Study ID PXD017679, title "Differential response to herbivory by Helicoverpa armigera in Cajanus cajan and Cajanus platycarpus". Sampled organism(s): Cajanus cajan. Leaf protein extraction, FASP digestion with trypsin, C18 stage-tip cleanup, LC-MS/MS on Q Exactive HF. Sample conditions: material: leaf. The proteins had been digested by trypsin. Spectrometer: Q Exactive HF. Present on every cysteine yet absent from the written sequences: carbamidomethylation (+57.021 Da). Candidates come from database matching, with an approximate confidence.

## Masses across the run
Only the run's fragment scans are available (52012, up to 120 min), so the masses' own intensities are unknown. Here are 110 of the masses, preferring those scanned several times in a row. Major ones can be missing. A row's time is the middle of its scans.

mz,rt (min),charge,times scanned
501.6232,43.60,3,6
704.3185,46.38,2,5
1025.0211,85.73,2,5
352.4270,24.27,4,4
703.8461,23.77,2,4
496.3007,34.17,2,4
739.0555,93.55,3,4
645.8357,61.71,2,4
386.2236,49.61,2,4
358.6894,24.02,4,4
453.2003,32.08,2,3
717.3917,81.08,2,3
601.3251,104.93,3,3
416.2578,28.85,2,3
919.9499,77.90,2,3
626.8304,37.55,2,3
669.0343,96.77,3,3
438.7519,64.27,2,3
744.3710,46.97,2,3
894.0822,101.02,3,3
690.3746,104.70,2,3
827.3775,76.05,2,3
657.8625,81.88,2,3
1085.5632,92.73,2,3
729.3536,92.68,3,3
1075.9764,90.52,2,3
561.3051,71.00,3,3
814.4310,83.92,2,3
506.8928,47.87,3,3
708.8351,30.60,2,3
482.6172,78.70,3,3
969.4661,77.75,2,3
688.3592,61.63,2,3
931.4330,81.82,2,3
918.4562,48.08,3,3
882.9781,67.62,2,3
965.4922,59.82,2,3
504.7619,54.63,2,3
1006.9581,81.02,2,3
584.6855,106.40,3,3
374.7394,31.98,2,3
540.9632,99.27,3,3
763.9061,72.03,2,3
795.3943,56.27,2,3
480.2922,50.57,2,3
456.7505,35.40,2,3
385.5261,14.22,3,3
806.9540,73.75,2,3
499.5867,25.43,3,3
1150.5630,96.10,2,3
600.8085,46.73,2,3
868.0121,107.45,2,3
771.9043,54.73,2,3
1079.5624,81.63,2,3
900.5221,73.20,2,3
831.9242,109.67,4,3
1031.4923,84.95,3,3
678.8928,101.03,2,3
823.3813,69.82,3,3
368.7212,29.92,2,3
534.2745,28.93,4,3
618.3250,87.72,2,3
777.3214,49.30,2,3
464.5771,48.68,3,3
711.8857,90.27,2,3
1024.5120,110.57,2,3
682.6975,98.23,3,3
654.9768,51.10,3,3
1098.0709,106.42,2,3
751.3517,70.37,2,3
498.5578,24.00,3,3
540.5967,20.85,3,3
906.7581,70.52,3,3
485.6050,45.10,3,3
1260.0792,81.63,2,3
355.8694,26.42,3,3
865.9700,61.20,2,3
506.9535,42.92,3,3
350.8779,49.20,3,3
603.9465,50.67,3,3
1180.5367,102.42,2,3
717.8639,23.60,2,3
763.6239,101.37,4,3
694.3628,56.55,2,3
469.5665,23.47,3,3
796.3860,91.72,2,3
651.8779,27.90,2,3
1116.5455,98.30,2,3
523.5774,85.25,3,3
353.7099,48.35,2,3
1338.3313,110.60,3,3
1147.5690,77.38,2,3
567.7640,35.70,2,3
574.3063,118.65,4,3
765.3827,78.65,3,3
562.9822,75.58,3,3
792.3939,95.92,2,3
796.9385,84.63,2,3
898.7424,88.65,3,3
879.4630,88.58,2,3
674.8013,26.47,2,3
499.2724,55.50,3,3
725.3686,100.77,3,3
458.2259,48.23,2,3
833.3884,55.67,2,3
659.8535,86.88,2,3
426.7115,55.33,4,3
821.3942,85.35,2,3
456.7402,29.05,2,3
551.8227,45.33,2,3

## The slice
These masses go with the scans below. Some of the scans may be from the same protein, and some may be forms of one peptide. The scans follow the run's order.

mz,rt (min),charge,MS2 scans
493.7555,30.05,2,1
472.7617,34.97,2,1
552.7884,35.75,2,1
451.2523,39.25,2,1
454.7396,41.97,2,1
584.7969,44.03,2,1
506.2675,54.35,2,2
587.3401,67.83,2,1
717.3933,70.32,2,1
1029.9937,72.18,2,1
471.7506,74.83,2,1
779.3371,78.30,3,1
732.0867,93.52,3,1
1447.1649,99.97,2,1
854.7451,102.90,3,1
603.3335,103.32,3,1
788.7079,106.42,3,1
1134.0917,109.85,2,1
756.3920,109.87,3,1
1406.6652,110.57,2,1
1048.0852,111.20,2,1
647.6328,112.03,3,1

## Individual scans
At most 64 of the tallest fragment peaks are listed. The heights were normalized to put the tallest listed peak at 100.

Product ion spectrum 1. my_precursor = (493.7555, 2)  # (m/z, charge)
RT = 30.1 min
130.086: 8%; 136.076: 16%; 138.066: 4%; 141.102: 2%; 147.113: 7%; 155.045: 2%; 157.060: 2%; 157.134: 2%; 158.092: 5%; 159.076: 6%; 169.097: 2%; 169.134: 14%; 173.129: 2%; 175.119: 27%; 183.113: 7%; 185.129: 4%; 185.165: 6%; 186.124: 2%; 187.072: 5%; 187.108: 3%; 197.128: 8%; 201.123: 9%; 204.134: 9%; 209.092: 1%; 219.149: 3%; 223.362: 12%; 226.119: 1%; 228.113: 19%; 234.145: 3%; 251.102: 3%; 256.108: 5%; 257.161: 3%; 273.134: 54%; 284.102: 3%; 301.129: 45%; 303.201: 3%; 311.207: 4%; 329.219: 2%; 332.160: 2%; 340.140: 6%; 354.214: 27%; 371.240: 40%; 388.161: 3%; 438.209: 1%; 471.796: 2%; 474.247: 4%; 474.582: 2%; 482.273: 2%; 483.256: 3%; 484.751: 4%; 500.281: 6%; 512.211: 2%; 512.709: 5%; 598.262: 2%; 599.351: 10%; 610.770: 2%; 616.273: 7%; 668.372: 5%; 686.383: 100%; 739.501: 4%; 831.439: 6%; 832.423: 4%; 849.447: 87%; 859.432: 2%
Assignments: 175.119 = y1 +R; 371.240 = y3 +PV; 500.281 = y4 +E; 599.351 = y5 +V; 686.383 = y6 +S; 849.447 = y7 +Y; 301.129 = b2 +HY; 388.161 = b3 +S; 616.273 = b5 +VE; 158.092 = y1-NH3; 257.161 = y2-NH3; 354.214 = y3-NH3; 482.273 = y4-H2O; 483.256 = y4-NH3; 668.372 = y6-H2O; 831.439 = y7-H2O; 832.423 = y7-NH3; 598.262 = b5-H2O; 273.134 = a2; 484.751 = parent-H2O^2; 169.097 = int(SV-H2O); 169.134 = int(PV-CO); 187.108 = int(SV); 197.128 = int(PV); 251.102 = int(YS); 136.076 = imm Y
Proposed sequence: HYSVEPVR (99%)

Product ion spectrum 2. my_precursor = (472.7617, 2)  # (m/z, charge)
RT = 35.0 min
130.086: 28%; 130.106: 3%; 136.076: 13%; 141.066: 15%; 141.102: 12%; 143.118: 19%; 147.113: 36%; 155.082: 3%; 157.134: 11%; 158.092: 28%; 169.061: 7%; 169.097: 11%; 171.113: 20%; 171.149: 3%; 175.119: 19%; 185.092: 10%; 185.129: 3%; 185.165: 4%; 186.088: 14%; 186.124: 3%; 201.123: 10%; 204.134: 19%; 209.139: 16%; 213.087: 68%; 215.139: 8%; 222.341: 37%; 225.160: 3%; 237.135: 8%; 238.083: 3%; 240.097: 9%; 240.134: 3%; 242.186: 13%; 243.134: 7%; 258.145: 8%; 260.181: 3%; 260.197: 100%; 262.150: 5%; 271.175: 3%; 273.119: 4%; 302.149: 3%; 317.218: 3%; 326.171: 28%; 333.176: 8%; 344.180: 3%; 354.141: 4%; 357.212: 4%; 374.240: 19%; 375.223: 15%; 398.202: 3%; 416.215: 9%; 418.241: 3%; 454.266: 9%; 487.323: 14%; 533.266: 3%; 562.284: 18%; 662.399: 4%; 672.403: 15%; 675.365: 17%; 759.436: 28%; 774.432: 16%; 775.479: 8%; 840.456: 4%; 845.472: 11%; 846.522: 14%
Assignments: 147.113 = y1 +K; 204.134 = y2 +G; 317.218 = y3 +L; 374.240 = y4 +G; 487.323 = y5 +L; 672.403 = y7 +GQ; 759.436 = y8 +S; 186.088 = b2 +NA; 273.119 = b3 +S; 130.086 = y1-NH3; 186.124 = y2-H2O; 357.212 = y4-NH3; 169.061 = b2-NH3; 158.092 = a2
Proposed sequence: NASGQLGLGK (99%)
Probably co-isolated: VAVLTQGEK (2+, m/z 472.77): 171.113 = b2; 333.176 = y3; 562.284 = y5; 675.365 = y6; 774.432 = y7; 845.472 = y8

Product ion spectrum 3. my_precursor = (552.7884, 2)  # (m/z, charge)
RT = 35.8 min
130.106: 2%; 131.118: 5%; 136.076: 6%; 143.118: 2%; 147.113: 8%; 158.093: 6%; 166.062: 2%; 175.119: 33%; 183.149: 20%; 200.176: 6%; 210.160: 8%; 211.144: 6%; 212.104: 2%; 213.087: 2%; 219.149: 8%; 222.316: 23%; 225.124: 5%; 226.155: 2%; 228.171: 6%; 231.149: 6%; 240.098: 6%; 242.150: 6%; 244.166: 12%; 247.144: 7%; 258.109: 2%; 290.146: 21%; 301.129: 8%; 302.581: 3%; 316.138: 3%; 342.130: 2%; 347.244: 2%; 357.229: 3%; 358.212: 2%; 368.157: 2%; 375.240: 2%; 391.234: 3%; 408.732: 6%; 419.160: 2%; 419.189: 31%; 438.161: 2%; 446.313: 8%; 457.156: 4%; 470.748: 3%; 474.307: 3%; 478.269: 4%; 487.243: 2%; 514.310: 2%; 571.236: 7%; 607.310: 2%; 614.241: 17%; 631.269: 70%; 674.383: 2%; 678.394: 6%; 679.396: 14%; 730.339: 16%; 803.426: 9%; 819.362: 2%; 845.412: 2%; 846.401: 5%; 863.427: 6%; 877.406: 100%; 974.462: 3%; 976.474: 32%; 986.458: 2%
Assignments: 175.119 = y1 +R; 290.146 = y2 +D; 419.189 = y3 +E; 631.269 = y5 +PD; 316.138 = y5^2; 730.339 = y6 +V; 877.406 = y7 +F; 976.474 = y8 +V; 228.171 = b2 +KV; 375.240 = b3 +F; 474.307 = b4 +V; 158.093 = y1-NH3; 614.241 = y5-NH3; 210.160 = b2-H2O; 211.144 = b2-NH3; 357.229 = b3-H2O; 358.212 = b3-NH3; 200.176 = a2; 347.244 = a3; 446.313 = a4; 213.087 = int(PD); 219.149 = int(VF-CO); 247.144 = int(VF); 342.130 = int(PDE); 457.156 = int(PDED)
Proposed sequence: KVFVPDEDR (99%)

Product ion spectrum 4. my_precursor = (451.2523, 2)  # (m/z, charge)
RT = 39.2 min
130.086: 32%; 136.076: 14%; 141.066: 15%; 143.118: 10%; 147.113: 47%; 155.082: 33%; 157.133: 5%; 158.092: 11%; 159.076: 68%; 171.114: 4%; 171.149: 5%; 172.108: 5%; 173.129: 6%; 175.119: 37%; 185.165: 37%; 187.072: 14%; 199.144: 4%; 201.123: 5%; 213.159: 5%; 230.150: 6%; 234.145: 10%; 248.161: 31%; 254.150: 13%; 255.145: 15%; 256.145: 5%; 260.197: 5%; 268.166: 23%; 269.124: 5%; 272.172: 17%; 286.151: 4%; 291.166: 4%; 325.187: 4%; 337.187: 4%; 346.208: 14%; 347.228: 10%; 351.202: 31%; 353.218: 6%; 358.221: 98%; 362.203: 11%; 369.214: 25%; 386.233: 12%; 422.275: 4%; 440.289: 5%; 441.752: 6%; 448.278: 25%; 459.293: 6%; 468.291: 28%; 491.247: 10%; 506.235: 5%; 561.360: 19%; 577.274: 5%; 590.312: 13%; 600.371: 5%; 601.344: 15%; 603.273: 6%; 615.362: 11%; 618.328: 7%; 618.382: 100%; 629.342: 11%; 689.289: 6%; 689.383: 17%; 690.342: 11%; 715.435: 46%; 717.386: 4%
Assignments: 147.113 = y1 +K; 248.161 = y2 +T; 347.228 = y3 +V; 448.278 = y4 +T; 561.360 = y5 +L; 618.382 = y6 +G; 715.435 = y7 +P; 358.221 = y7^2; 187.072 = b2 +DA; 130.086 = y1-NH3; 230.150 = y2-H2O; 600.371 = y6-H2O; 159.076 = a2; 143.118 = int(GL-CO); 155.082 = int(PG); 171.114 = int(GL); 173.129 = int(TV-CO); 201.123 = int(TV); 268.166 = int(PGL); 369.214 = int(PGLT)
Proposed sequence: DAPGLTVTK (99%)
Probably co-isolated: RFSDASVQSDIK (3+, m/z 451.57): 260.197 = y2; 506.235 = b4; 577.274 = b5; 590.312 = y5; 689.383 = y6

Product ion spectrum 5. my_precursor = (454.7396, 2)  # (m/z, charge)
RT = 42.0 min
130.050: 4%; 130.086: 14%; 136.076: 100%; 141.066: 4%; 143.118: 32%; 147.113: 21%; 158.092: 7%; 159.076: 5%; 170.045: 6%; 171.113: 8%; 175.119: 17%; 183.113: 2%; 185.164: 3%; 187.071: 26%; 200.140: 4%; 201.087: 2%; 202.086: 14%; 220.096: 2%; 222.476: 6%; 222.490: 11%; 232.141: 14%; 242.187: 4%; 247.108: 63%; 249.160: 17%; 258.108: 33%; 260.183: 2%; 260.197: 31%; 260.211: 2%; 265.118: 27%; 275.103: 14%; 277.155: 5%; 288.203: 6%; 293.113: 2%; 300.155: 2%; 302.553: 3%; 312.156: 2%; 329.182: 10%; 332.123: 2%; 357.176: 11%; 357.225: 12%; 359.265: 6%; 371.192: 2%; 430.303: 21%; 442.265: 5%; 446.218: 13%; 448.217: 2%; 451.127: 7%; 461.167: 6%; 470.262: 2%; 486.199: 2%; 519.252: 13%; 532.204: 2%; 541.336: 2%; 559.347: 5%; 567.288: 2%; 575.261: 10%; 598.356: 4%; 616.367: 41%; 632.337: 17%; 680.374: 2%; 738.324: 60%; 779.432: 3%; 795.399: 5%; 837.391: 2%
Assignments: 147.113 = y1 +K; 260.197 = y2 +L; 359.265 = y3 +V; 430.303 = y4 +A; 559.347 = y5 +E; 616.367 = y6 +G; 779.432 = y7 +Y; 293.113 = b2 +EY; 130.086 = y1-NH3; 242.187 = y2-H2O; 541.336 = y5-H2O; 598.356 = y6-H2O; 275.103 = b2-H2O; 332.123 = b3-H2O; 461.167 = b4-H2O; 532.204 = b5-H2O; 265.118 = a2; 143.118 = int(AV-CO); 159.076 = int(GE-CO); 171.113 = int(AV); 187.071 = int(GE); 201.087 = int(EA); 258.108 = int(GEA); 300.155 = int(EAV); 357.176 = int(GEAV); 136.076 = imm Y
Proposed sequence: EYGEAVLK (99%)

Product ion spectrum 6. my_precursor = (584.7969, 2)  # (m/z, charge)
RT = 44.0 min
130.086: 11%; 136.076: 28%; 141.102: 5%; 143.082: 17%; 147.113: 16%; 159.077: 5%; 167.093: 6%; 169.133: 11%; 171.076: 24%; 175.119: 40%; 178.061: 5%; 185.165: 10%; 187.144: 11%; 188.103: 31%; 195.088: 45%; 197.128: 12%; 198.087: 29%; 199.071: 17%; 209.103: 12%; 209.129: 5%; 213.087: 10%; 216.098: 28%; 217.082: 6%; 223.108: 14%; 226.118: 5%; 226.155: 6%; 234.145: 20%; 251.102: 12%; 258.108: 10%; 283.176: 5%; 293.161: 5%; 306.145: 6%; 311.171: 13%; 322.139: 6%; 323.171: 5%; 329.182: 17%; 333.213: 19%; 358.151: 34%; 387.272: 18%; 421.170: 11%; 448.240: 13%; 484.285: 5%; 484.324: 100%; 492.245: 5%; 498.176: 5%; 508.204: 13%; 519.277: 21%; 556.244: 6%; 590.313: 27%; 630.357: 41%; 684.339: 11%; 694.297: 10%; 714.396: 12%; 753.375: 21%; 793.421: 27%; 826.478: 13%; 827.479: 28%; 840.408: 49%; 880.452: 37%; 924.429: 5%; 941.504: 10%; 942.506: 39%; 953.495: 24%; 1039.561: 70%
Assignments: 147.113 = y1 +K; 234.145 = y2 +S; 333.213 = y3 +V; 448.240 = y4 +D; 519.277 = y5 +A; 590.313 = y6 +A; 753.375 = y7 +Y; 840.408 = y8 +S; 953.495 = y9 +L; 216.098 = b2 +NT; 329.182 = b3 +L; 130.086 = y1-NH3; 198.087 = b2-H2O; 199.071 = b2-NH3; 311.171 = b3-H2O; 188.103 = a2; 258.108 = int(AAD); 306.145 = int(YAA); 322.139 = int(SYA); 421.170 = int(YAAD); 136.076 = imm Y
Proposed sequence: NTLSYAADVSK (99%)
Probably co-isolated: KPDLNDPVLR (2+, m/z 583.83): 175.119 = y1; 226.155 = b2; 387.272 = y3; 484.324 = y4; 826.478 = y7; 941.504 = y8

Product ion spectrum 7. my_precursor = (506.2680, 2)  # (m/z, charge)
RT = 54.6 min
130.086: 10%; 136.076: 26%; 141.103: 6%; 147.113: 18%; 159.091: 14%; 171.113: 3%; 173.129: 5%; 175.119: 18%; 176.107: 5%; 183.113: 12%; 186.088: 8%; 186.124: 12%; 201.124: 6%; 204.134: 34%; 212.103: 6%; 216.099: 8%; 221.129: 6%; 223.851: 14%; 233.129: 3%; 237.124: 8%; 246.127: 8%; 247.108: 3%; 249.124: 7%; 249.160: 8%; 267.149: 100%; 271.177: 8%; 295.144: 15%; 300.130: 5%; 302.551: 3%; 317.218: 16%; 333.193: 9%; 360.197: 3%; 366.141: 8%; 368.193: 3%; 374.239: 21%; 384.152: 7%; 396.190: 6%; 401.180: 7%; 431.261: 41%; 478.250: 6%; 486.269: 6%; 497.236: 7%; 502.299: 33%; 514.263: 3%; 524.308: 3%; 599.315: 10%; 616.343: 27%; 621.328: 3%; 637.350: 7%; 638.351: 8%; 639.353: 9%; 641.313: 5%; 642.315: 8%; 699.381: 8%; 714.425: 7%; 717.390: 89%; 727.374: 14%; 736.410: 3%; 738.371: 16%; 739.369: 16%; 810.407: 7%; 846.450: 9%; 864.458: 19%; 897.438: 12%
Assignments: 147.113 = y1 +K; 204.134 = y2 +G; 317.218 = y3 +L; 374.239 = y4 +G; 431.261 = y5 +G; 502.299 = y6 +A; 616.343 = y7 +N; 717.390 = y8 +T; 864.458 = y9 +F; 295.144 = b2 +FF; 396.190 = b3 +T; 130.086 = y1-NH3; 186.124 = y2-H2O; 599.315 = y7-NH3; 699.381 = y8-H2O; 846.450 = y9-H2O; 267.149 = a2; 368.193 = a3; 171.113 = int(GL); 186.088 = int(NA); 216.099 = int(TN); 221.129 = int(FT-CO); 249.124 = int(FT); 300.130 = int(NAGG)
Proposed sequence: FFTNAGGLGK (99%)

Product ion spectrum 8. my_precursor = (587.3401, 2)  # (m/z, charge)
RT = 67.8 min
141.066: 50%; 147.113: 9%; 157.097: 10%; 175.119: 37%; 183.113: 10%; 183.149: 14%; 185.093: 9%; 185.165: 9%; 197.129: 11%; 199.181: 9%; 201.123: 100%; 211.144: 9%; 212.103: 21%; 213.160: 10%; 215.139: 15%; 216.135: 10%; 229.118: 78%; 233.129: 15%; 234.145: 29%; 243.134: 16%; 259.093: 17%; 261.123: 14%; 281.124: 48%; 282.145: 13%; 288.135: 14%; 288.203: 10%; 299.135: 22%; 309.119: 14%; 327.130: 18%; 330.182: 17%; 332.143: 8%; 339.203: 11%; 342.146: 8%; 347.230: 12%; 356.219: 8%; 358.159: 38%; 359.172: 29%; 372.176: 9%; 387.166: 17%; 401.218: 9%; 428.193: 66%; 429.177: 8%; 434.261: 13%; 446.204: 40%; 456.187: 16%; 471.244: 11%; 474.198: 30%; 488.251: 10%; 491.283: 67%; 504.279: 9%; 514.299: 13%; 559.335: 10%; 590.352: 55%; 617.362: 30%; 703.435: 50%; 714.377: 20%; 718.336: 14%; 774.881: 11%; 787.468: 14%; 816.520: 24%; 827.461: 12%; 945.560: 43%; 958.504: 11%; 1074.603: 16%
Assignments: 147.113 = y1 +K; 234.145 = y2 +S; 347.230 = y3 +I; 434.261 = y4 +S; 491.283 = y5 +G; 590.352 = y6 +V; 703.435 = y7 +L; 816.520 = y8 +L; 945.560 = y9 +E; 1074.603 = y10 +E; 229.118 = b2 +VE; 358.159 = b3 +E; 471.244 = b4 +L; 216.135 = y2-H2O; 201.123 = a2; 157.097 = int(VG); 185.165 = int(LV-CO); 213.160 = int(LV); 215.139 = int(EL-CO); 243.134 = int(EL); 259.093 = int(EE); 356.219 = int(ELL); 372.176 = int(EEL)
Proposed sequence: VEELLVGSISK (99%)

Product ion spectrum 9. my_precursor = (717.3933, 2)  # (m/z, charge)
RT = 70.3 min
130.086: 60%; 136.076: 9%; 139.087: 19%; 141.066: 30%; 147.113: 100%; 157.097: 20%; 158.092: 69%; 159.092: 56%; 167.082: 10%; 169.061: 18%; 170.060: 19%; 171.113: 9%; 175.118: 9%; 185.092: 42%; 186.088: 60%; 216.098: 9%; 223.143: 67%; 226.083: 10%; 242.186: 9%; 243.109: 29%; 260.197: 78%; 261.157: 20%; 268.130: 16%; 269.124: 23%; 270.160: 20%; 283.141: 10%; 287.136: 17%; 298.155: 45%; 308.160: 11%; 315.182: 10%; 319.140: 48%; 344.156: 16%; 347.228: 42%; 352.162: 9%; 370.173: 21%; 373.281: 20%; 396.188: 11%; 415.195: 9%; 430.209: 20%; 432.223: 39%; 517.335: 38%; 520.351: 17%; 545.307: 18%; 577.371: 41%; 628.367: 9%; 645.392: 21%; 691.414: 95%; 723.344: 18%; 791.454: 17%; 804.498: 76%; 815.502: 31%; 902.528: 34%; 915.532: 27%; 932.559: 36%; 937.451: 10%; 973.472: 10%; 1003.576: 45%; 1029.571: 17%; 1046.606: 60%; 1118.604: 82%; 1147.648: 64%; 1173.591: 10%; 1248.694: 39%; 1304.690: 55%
Assignments: 147.113 = y1 +K; 260.197 = y2 +I; 373.281 = y3 +I; 520.351 = y4 +F; 577.371 = y5 +G; 691.414 = y6 +N; 804.498 = y7 +I; 932.559 = y8 +Q; 1046.606 = y9 +N; 1147.648 = y10 +T; 1248.694 = y11 +T; 186.088 = b2 +NA; 287.136 = b3 +T; 130.086 = y1-NH3; 242.186 = y2-H2O; 915.532 = y8-NH3; 1029.571 = y9-NH3; 169.061 = b2-NH3; 269.124 = b3-H2O; 370.173 = b4-H2O; 158.092 = a2; 216.098 = int(TN); 243.109 = int(NQ); 319.140 = int(NGF); 344.156 = int(TNQ); 432.223 = int(INGF)
Proposed sequence: NATTNQINGFIIK (99%)

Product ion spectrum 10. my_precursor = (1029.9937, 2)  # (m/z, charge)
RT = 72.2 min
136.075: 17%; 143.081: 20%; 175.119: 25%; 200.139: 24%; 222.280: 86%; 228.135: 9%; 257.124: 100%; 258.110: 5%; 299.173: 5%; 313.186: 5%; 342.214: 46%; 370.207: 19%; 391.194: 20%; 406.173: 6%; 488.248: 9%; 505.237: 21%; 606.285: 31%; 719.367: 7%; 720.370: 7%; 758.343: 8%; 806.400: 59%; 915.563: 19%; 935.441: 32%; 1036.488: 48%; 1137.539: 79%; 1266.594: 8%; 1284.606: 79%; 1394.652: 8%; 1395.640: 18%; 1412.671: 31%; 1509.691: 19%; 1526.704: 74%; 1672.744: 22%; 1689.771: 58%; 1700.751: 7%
Assignments: 175.119 = y1 +R; 391.194 = y3 +SE; 505.237 = y4 +N; 606.285 = y5 +T; 719.367 = y6 +L; 806.400 = y7 +S; 935.441 = y8 +E; 1036.488 = y9 +T; 1137.539 = y10 +T; 1284.606 = y11 +F; 1412.671 = y12 +Q; 1526.704 = y13 +N; 1689.771 = y14 +Y; 143.081 = b2 +AA; 257.124 = b3 +N; 370.207 = b4 +I; 1266.594 = y11-H2O; 1394.652 = y12-H2O; 1395.640 = y12-NH3; 1509.691 = y13-NH3; 1672.744 = y14-NH3; 758.343 = b7-NH3; 342.214 = a4; 200.139 = int(NI-CO); 228.135 = int(NI); 299.173 = int(ANI); 406.173 = int(YNQ); 136.075 = imm Y
Proposed sequence: AANIYNQFTTESLTNSER (99%)

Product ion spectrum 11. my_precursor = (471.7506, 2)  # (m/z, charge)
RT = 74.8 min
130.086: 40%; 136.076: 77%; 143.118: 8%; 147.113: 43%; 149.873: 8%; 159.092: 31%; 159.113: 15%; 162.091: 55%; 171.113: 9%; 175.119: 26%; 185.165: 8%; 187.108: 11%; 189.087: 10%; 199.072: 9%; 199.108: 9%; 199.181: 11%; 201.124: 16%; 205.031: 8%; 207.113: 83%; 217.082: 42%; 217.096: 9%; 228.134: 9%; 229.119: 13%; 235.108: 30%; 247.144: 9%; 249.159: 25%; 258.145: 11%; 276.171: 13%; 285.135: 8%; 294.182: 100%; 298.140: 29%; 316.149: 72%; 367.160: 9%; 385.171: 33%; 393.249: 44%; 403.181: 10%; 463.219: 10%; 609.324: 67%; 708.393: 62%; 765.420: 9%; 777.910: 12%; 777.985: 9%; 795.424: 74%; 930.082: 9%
Assignments: 147.113 = y1 +K; 294.182 = y2 +F; 393.249 = y3 +V; 217.082 = b2 +SE; 316.149 = b3 +V; 463.219 = b4 +F; 130.086 = y1-NH3; 276.171 = y2-H2O; 199.072 = b2-H2O; 298.140 = b3-H2O; 189.087 = a2
Proposed sequence: SEVFSVFK (80%) or GIYSEVFK (10%)
Another sequence also explains some of the peaks.

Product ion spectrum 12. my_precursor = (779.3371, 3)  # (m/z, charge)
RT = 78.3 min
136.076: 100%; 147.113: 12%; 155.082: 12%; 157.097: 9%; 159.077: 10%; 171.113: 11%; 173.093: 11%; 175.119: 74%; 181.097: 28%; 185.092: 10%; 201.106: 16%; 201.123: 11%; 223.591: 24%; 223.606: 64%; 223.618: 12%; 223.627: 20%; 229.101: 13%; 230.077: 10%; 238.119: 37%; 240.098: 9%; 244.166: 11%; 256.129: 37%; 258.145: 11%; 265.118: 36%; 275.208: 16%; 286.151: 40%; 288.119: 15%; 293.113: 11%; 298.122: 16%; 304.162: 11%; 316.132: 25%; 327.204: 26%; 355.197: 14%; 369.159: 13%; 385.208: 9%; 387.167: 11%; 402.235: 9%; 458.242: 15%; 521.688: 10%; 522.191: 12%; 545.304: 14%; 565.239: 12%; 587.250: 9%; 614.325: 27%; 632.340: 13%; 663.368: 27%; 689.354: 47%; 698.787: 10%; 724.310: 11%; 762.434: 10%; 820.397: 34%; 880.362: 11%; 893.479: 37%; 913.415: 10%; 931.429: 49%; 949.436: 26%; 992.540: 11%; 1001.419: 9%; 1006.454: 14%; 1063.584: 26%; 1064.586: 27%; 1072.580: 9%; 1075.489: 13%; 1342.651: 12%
Assignments: no ion series assigned
Proposed sequence: none found

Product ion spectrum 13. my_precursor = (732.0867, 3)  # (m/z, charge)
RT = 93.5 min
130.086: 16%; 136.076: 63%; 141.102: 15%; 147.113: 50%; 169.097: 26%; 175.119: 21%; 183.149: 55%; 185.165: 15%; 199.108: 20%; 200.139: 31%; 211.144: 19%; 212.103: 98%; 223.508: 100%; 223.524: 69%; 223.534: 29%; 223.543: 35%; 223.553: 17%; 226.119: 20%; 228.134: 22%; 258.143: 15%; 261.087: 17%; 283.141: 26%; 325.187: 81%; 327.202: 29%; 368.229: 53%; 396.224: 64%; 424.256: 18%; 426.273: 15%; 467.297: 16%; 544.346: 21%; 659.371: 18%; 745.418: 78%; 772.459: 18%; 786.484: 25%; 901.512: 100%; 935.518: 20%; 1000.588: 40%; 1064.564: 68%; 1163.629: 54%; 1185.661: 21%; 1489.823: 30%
Assignments: 147.113 = y1 +K; 544.346 = y5; 659.371 = y6 +D; 772.459 = y7 +L; 935.518 = y8 +Y; 1064.564 = y9 +E; 1163.629 = y10 +V; 1489.823 = y13 +PTK; 745.418 = y13^2; 169.097 = b2 +AP; 283.141 = b3 +N; 396.224 = b4 +I; 130.086 = y1-NH3; 141.102 = a2; 368.229 = a4; 325.187 = int(PNI); 327.202 = int(NIV); 424.256 = int(PNIV); 426.273 = int(PTKV); 136.076 = imm Y
Proposed sequence: APNIVPLPTKVEYLDGINIK (99%)

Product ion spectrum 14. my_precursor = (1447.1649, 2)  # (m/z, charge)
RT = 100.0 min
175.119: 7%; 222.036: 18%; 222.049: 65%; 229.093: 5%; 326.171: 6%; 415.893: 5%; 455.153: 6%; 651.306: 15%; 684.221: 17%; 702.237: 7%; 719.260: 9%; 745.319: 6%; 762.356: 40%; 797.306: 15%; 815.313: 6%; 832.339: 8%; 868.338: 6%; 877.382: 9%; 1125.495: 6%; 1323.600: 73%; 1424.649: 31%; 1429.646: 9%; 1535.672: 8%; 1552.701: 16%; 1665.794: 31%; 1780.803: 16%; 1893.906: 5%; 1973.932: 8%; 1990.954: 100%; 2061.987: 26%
Assignments: no ion series assigned
Proposed sequence: not identified

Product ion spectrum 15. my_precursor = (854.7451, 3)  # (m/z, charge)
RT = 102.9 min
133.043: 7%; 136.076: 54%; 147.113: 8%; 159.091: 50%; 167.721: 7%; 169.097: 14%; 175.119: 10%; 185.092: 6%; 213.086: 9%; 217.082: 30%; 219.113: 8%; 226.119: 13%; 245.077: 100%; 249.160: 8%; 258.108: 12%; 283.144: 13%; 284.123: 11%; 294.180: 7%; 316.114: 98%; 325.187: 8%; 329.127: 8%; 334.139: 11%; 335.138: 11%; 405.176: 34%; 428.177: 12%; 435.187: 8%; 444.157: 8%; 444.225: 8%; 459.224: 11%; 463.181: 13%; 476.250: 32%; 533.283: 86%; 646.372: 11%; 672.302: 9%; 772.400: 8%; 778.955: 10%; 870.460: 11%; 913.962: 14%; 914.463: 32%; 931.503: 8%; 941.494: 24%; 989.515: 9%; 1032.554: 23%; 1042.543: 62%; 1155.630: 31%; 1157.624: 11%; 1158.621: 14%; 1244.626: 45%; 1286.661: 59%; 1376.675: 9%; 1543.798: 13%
Assignments: 175.119 = y1 +R; 533.283 = y4 +PFN; 646.372 = y5 +L; 870.460 = y7 +SH; 941.494 = y8 +A; 1042.543 = y9 +T; 1155.630 = y10 +I; 1286.661 = y11 +M; 1543.798 = y14 +GSI; 772.400 = y14^2; 913.962 = y17^2 +PAD; 245.077 = b2 +DE; 316.114 = b3 +A; 463.181 = b4 +F; 217.082 = a2; 435.187 = a4; 169.097 = int(PA); 219.113 = int(AF); 284.123 = int(PAD); 329.127 = int(CPA); 428.177 = int(PADGS); 444.157 = int(CPAD); 133.043 = imm C(cam)
Proposed sequence: DEAFLCPADGSIMITASHLPFNR (99%)

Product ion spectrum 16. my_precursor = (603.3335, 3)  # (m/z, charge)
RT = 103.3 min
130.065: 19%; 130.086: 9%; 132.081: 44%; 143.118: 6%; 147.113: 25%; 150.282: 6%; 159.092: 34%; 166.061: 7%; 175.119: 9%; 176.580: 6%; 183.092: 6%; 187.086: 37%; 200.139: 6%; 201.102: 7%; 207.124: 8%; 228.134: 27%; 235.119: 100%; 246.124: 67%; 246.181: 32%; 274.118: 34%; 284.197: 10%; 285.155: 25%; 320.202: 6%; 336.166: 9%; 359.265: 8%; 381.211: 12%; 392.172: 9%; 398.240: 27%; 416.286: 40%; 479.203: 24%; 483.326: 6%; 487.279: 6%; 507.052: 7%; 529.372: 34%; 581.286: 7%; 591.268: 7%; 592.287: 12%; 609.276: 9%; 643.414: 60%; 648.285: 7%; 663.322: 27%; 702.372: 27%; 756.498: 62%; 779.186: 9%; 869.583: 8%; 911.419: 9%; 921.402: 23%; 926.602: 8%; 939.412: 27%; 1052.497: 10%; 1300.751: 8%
Assignments: 147.113 = y1 +K; 246.181 = y2 +V; 359.265 = y3 +L; 416.286 = y4 +G; 529.372 = y5 +L; 643.414 = y6 +N; 756.498 = y7 +L; 869.583 = y8 +I; 926.602 = y9 +G; 1300.751 = y12 +TSW; 274.118 = b2 +SW; 609.276 = b5 +PHT; 939.412 = b8 +SWG; 1052.497 = b9 +I; 130.086 = y1-NH3; 591.268 = b5-H2O; 921.402 = b8-H2O; 246.124 = a2; 581.286 = a5; 911.419 = a8; 200.139 = int(LN-CO); 207.124 = int(PH-CO); 228.134 = int(LN); 235.119 = int(PH); 284.197 = int(GIL); 285.155 = int(NLG); 336.166 = int(PHT); 398.240 = int(GILN); 159.092 = imm W
Proposed sequence: SWPHTSWGILNLGLVK (99%)

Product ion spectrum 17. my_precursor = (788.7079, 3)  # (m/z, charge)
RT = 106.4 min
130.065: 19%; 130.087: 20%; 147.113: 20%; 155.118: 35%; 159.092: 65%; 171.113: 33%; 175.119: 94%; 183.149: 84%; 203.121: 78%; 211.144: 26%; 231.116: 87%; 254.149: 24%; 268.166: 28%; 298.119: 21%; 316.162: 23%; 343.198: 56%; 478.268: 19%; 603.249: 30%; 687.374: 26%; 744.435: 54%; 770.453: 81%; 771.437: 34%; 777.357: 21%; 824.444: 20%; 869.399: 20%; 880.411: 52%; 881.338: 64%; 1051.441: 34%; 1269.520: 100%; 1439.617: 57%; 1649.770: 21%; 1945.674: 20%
Assignments: 175.119 = y1 +R; 603.249 = y4 +MCH; 881.338 = y6 +YD; 1051.441 = y8 +GI; 1269.520 = y10 +SM; 1439.617 = y12 +GI; 1649.770 = y14 +PI; 231.116 = b2 +VM; 880.411 = y15-H2O^2; 203.121 = a2; 171.113 = int(VA); 183.149 = int(PI-CO); 211.144 = int(PI); 268.166 = int(PIG); 159.092 = imm W
Proposed sequence: VMVAWQPIGISMGIYDMCHR (90%)

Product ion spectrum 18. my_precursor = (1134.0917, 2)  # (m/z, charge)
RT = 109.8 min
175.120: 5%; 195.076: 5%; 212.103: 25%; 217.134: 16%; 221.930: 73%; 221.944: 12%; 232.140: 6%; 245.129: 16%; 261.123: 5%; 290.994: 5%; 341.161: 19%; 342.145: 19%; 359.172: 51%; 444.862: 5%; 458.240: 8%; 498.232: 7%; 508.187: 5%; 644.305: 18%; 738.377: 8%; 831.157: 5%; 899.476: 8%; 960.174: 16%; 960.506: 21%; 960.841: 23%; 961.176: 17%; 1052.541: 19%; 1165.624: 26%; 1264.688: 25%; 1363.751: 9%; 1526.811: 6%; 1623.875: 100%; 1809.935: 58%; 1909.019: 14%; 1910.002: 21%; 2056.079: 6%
Assignments: 175.120 = y1 +R; 232.140 = y2 +G; 738.377 = y6; 1052.541 = y9 +SQV; 1165.624 = y10 +L; 1264.688 = y11 +V; 1363.751 = y12 +V; 1526.811 = y13 +Y; 1623.875 = y14 +P; 1809.935 = y16 +GE; 1909.019 = y17 +V; 2056.079 = y18 +F; 212.103 = b2 +NP; 359.172 = b3 +F; 458.240 = b4 +V; 644.305 = b6 +GE; 195.076 = b2-NH3; 341.161 = b3-H2O; 342.145 = b3-NH3; 498.232 = b5-NH3; 217.134 = int(PF-CO); 245.129 = int(PF); 261.123 = int(PY)
Proposed sequence: NPFVGEPYVVLSQVYLTEGR (99%)

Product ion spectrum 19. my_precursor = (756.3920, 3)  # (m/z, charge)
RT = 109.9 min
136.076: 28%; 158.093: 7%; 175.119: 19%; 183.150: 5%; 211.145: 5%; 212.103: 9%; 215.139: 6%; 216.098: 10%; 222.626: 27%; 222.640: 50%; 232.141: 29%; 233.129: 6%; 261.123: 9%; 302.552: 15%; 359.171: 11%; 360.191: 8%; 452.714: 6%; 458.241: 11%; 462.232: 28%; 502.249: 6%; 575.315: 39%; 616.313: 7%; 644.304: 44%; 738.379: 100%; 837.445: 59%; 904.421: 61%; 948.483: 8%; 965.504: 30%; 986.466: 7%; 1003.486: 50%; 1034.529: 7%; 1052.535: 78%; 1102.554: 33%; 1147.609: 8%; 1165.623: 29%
The same neutral mass as scan 18, in a different charge state and at about the same time. Recurring here: that scan's b3, b4, b6, y1, y2, y6, y9 and y10.
Assignments: 175.119 = y1 +R; 232.141 = y2 +G; 462.232 = y4 +TE; 575.315 = y5 +L; 738.379 = y6 +Y; 837.445 = y7 +V; 965.504 = y8 +Q; 1052.535 = y9 +S; 1165.623 = y10 +L; 212.103 = b2 +NP; 359.171 = b3 +F; 458.241 = b4 +V; 644.304 = b6 +GE; 904.421 = b8 +PY; 1003.486 = b9 +V; 1102.554 = b10 +V; 158.093 = y1-NH3; 948.483 = y8-NH3; 1034.529 = y9-H2O; 1147.609 = y10-H2O; 986.466 = b9-NH3; 616.313 = a6; 215.139 = int(LT); 216.098 = int(SQ); 233.129 = int(PY-CO); 261.123 = int(PY); 360.191 = int(PYV); 136.076 = imm Y
Proposed sequence: NPFVGEPYVVLSQVYLTEGR (98%)

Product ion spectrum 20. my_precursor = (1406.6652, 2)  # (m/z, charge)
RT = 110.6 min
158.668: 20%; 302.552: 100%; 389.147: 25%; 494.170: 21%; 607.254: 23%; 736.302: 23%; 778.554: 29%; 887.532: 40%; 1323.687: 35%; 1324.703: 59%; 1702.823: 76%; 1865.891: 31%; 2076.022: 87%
Assignments: 1702.823 = y15; 1865.891 = y16 +Y; 2076.022 = y18 +PI; 494.170 = b4; 607.254 = b5 +L; 736.302 = b6 +E; 389.147 = int(CDL)
Proposed sequence: AFCDLEPIYTYEGTYDINTLVTGR as its M+1 isotope (60%)

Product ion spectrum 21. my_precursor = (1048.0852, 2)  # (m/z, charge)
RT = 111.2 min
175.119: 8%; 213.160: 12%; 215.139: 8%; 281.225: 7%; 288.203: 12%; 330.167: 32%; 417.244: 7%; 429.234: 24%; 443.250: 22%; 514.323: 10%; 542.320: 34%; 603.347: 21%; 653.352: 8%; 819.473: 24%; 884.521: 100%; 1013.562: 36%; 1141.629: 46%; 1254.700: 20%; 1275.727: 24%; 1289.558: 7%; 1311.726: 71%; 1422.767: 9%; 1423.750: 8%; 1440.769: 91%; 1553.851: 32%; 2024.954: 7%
Assignments: 175.119 = y1 +R; 288.203 = y2 +L; 417.244 = y3 +E; 603.347 = y5 +SV; 884.521 = y8 +PAL; 1013.562 = y9 +E; 1141.629 = y10 +Q; 1254.700 = y11 +L; 1311.726 = y12 +G; 1440.769 = y13 +E; 1553.851 = y14 +I; 213.160 = b2 +VL; 429.234 = b4 +TD; 542.320 = b5 +L; 1422.767 = y13-H2O; 1423.750 = y13-NH3; 514.323 = a5; 215.139 = int(LT); 330.167 = int(LTD); 443.250 = int(LTDL)
Proposed sequence: VLTDLIEGLQEPALSVELR (99%)

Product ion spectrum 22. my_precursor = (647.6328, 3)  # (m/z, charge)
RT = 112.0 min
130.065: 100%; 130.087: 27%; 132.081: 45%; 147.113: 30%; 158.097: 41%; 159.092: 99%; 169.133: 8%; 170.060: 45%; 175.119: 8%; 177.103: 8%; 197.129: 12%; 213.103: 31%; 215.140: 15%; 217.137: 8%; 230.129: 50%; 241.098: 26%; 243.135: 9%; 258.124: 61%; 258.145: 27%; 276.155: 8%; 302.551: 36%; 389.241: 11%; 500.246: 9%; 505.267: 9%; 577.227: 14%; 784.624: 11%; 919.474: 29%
Assignments: no ion series assigned
Proposed sequence: unidentified

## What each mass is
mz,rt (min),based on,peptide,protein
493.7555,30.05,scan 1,HYSVEPVR,E3 ubiquitin-protein ligase HERC4 (A0A151T4C7)
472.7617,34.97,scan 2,NASGQLGLGK,E3 ubiquitin-protein ligase HERC4 (A0A151T4C7)
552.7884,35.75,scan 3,KVFVPDEDR,"Acyl-coenzyme A oxidase 4, peroxisomal (A0A151S2U0)"
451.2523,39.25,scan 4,DAPGLTVTK,"Acyl-coenzyme A oxidase 4, peroxisomal (A0A151S2U0)"
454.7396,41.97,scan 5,EYGEAVLK,"phosphoglucomutase (alpha-D-glucose-1,6-bisphosphate-dependent) (A0A151SE71)"
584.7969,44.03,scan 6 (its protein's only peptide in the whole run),NTLSYAADVSK,Uncharacterized protein (A0A151RZN4) (rests on one peptide)
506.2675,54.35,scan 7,FFTNAGGLGK,"phosphoglucomutase (alpha-D-glucose-1,6-bisphosphate-dependent) (A0A151SE71)"
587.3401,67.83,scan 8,VEELLVGSISK,DUF6817 domain-containing protein (A0A151RVK5)
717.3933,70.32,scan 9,NATTNQINGFIIK,"Acyl-coenzyme A oxidase 4, peroxisomal (A0A151S2U0)"
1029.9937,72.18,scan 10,AANIYNQFTTESLTNSER,"phosphoglucomutase (alpha-D-glucose-1,6-bisphosphate-dependent) (A0A151SE71)"
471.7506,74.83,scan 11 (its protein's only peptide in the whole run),SEVFSVFK (uncertain),"Retrovirus-related Pol polyprotein from transposon TNT 1-94 (A0A151RMC4), if the peptide is right (rests on one peptide)"
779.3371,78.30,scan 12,not assigned,-
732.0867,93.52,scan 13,APNIVPLPTKVEYLDGINIK,E3 ubiquitin-protein ligase HERC4 (A0A151T4C7)
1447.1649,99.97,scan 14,not assigned,-
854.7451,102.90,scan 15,DEAFLCPADGSIMITASHLPFNR,"phosphoglucomutase (alpha-D-glucose-1,6-bisphosphate-dependent) (A0A151SE71)"
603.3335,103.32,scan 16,SWPHTSWGILNLGLVK,DUF6817 domain-containing protein (A0A151RVK5)
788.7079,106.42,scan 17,VMVAWQPIGISMGIYDMCHR,"Acyl-coenzyme A oxidase 4, peroxisomal (A0A151S2U0)"
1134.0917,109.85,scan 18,NPFVGEPYVVLSQVYLTEGR,DUF6817 domain-containing protein (A0A151RVK5)
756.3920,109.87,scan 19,NPFVGEPYVVLSQVYLTEGR,DUF6817 domain-containing protein (A0A151RVK5)
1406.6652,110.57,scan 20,AFCDLEPIYTYEGTYDINTLVTGR as its M+1 isotope (uncertain),"a variant or close relative of Acyl-coenzyme A oxidase 4, peroxisomal (A0A151S2U0), if the peptide is right"
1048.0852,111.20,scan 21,VLTDLIEGLQEPALSVELR,"phosphoglucomutase (alpha-D-glucose-1,6-bisphosphate-dependent) (A0A151SE71)"
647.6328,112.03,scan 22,not assigned,-

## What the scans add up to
- Scans 1, 2 and 13: 3 peptides of E3 ubiquitin-protein ligase HERC4 (KK1_016403, A0A151T4C7). These scans cover residues 102-109, 141-150 and 152-171 of its 414 residues.
- Scans 3, 4, 9 and 17: 4 peptides of Acyl-coenzyme A oxidase 4, peroxisomal (KK1_029196, A0A151S2U0). These scans cover residues 181-193, 195-203, 222-230 and 249-268 of its 397 residues. Scan 20 may belong here too.
- Scans 5, 7, 10, 15 and 21: 5 peptides of phosphoglucomutase (alpha-D-glucose-1,6-bisphosphate-dependent) (KK1_025091, A0A151SE71). These scans cover residues 173-195, 200-209, 219-236, 483-501 and 518-525 of its 608 residues.
- Scans 8, 16, 18 and 19: 3 peptides of DUF6817 domain-containing protein (KK1_031838, A0A151RVK5). These scans cover residues 234-264 and 275-290 of its 290 residues.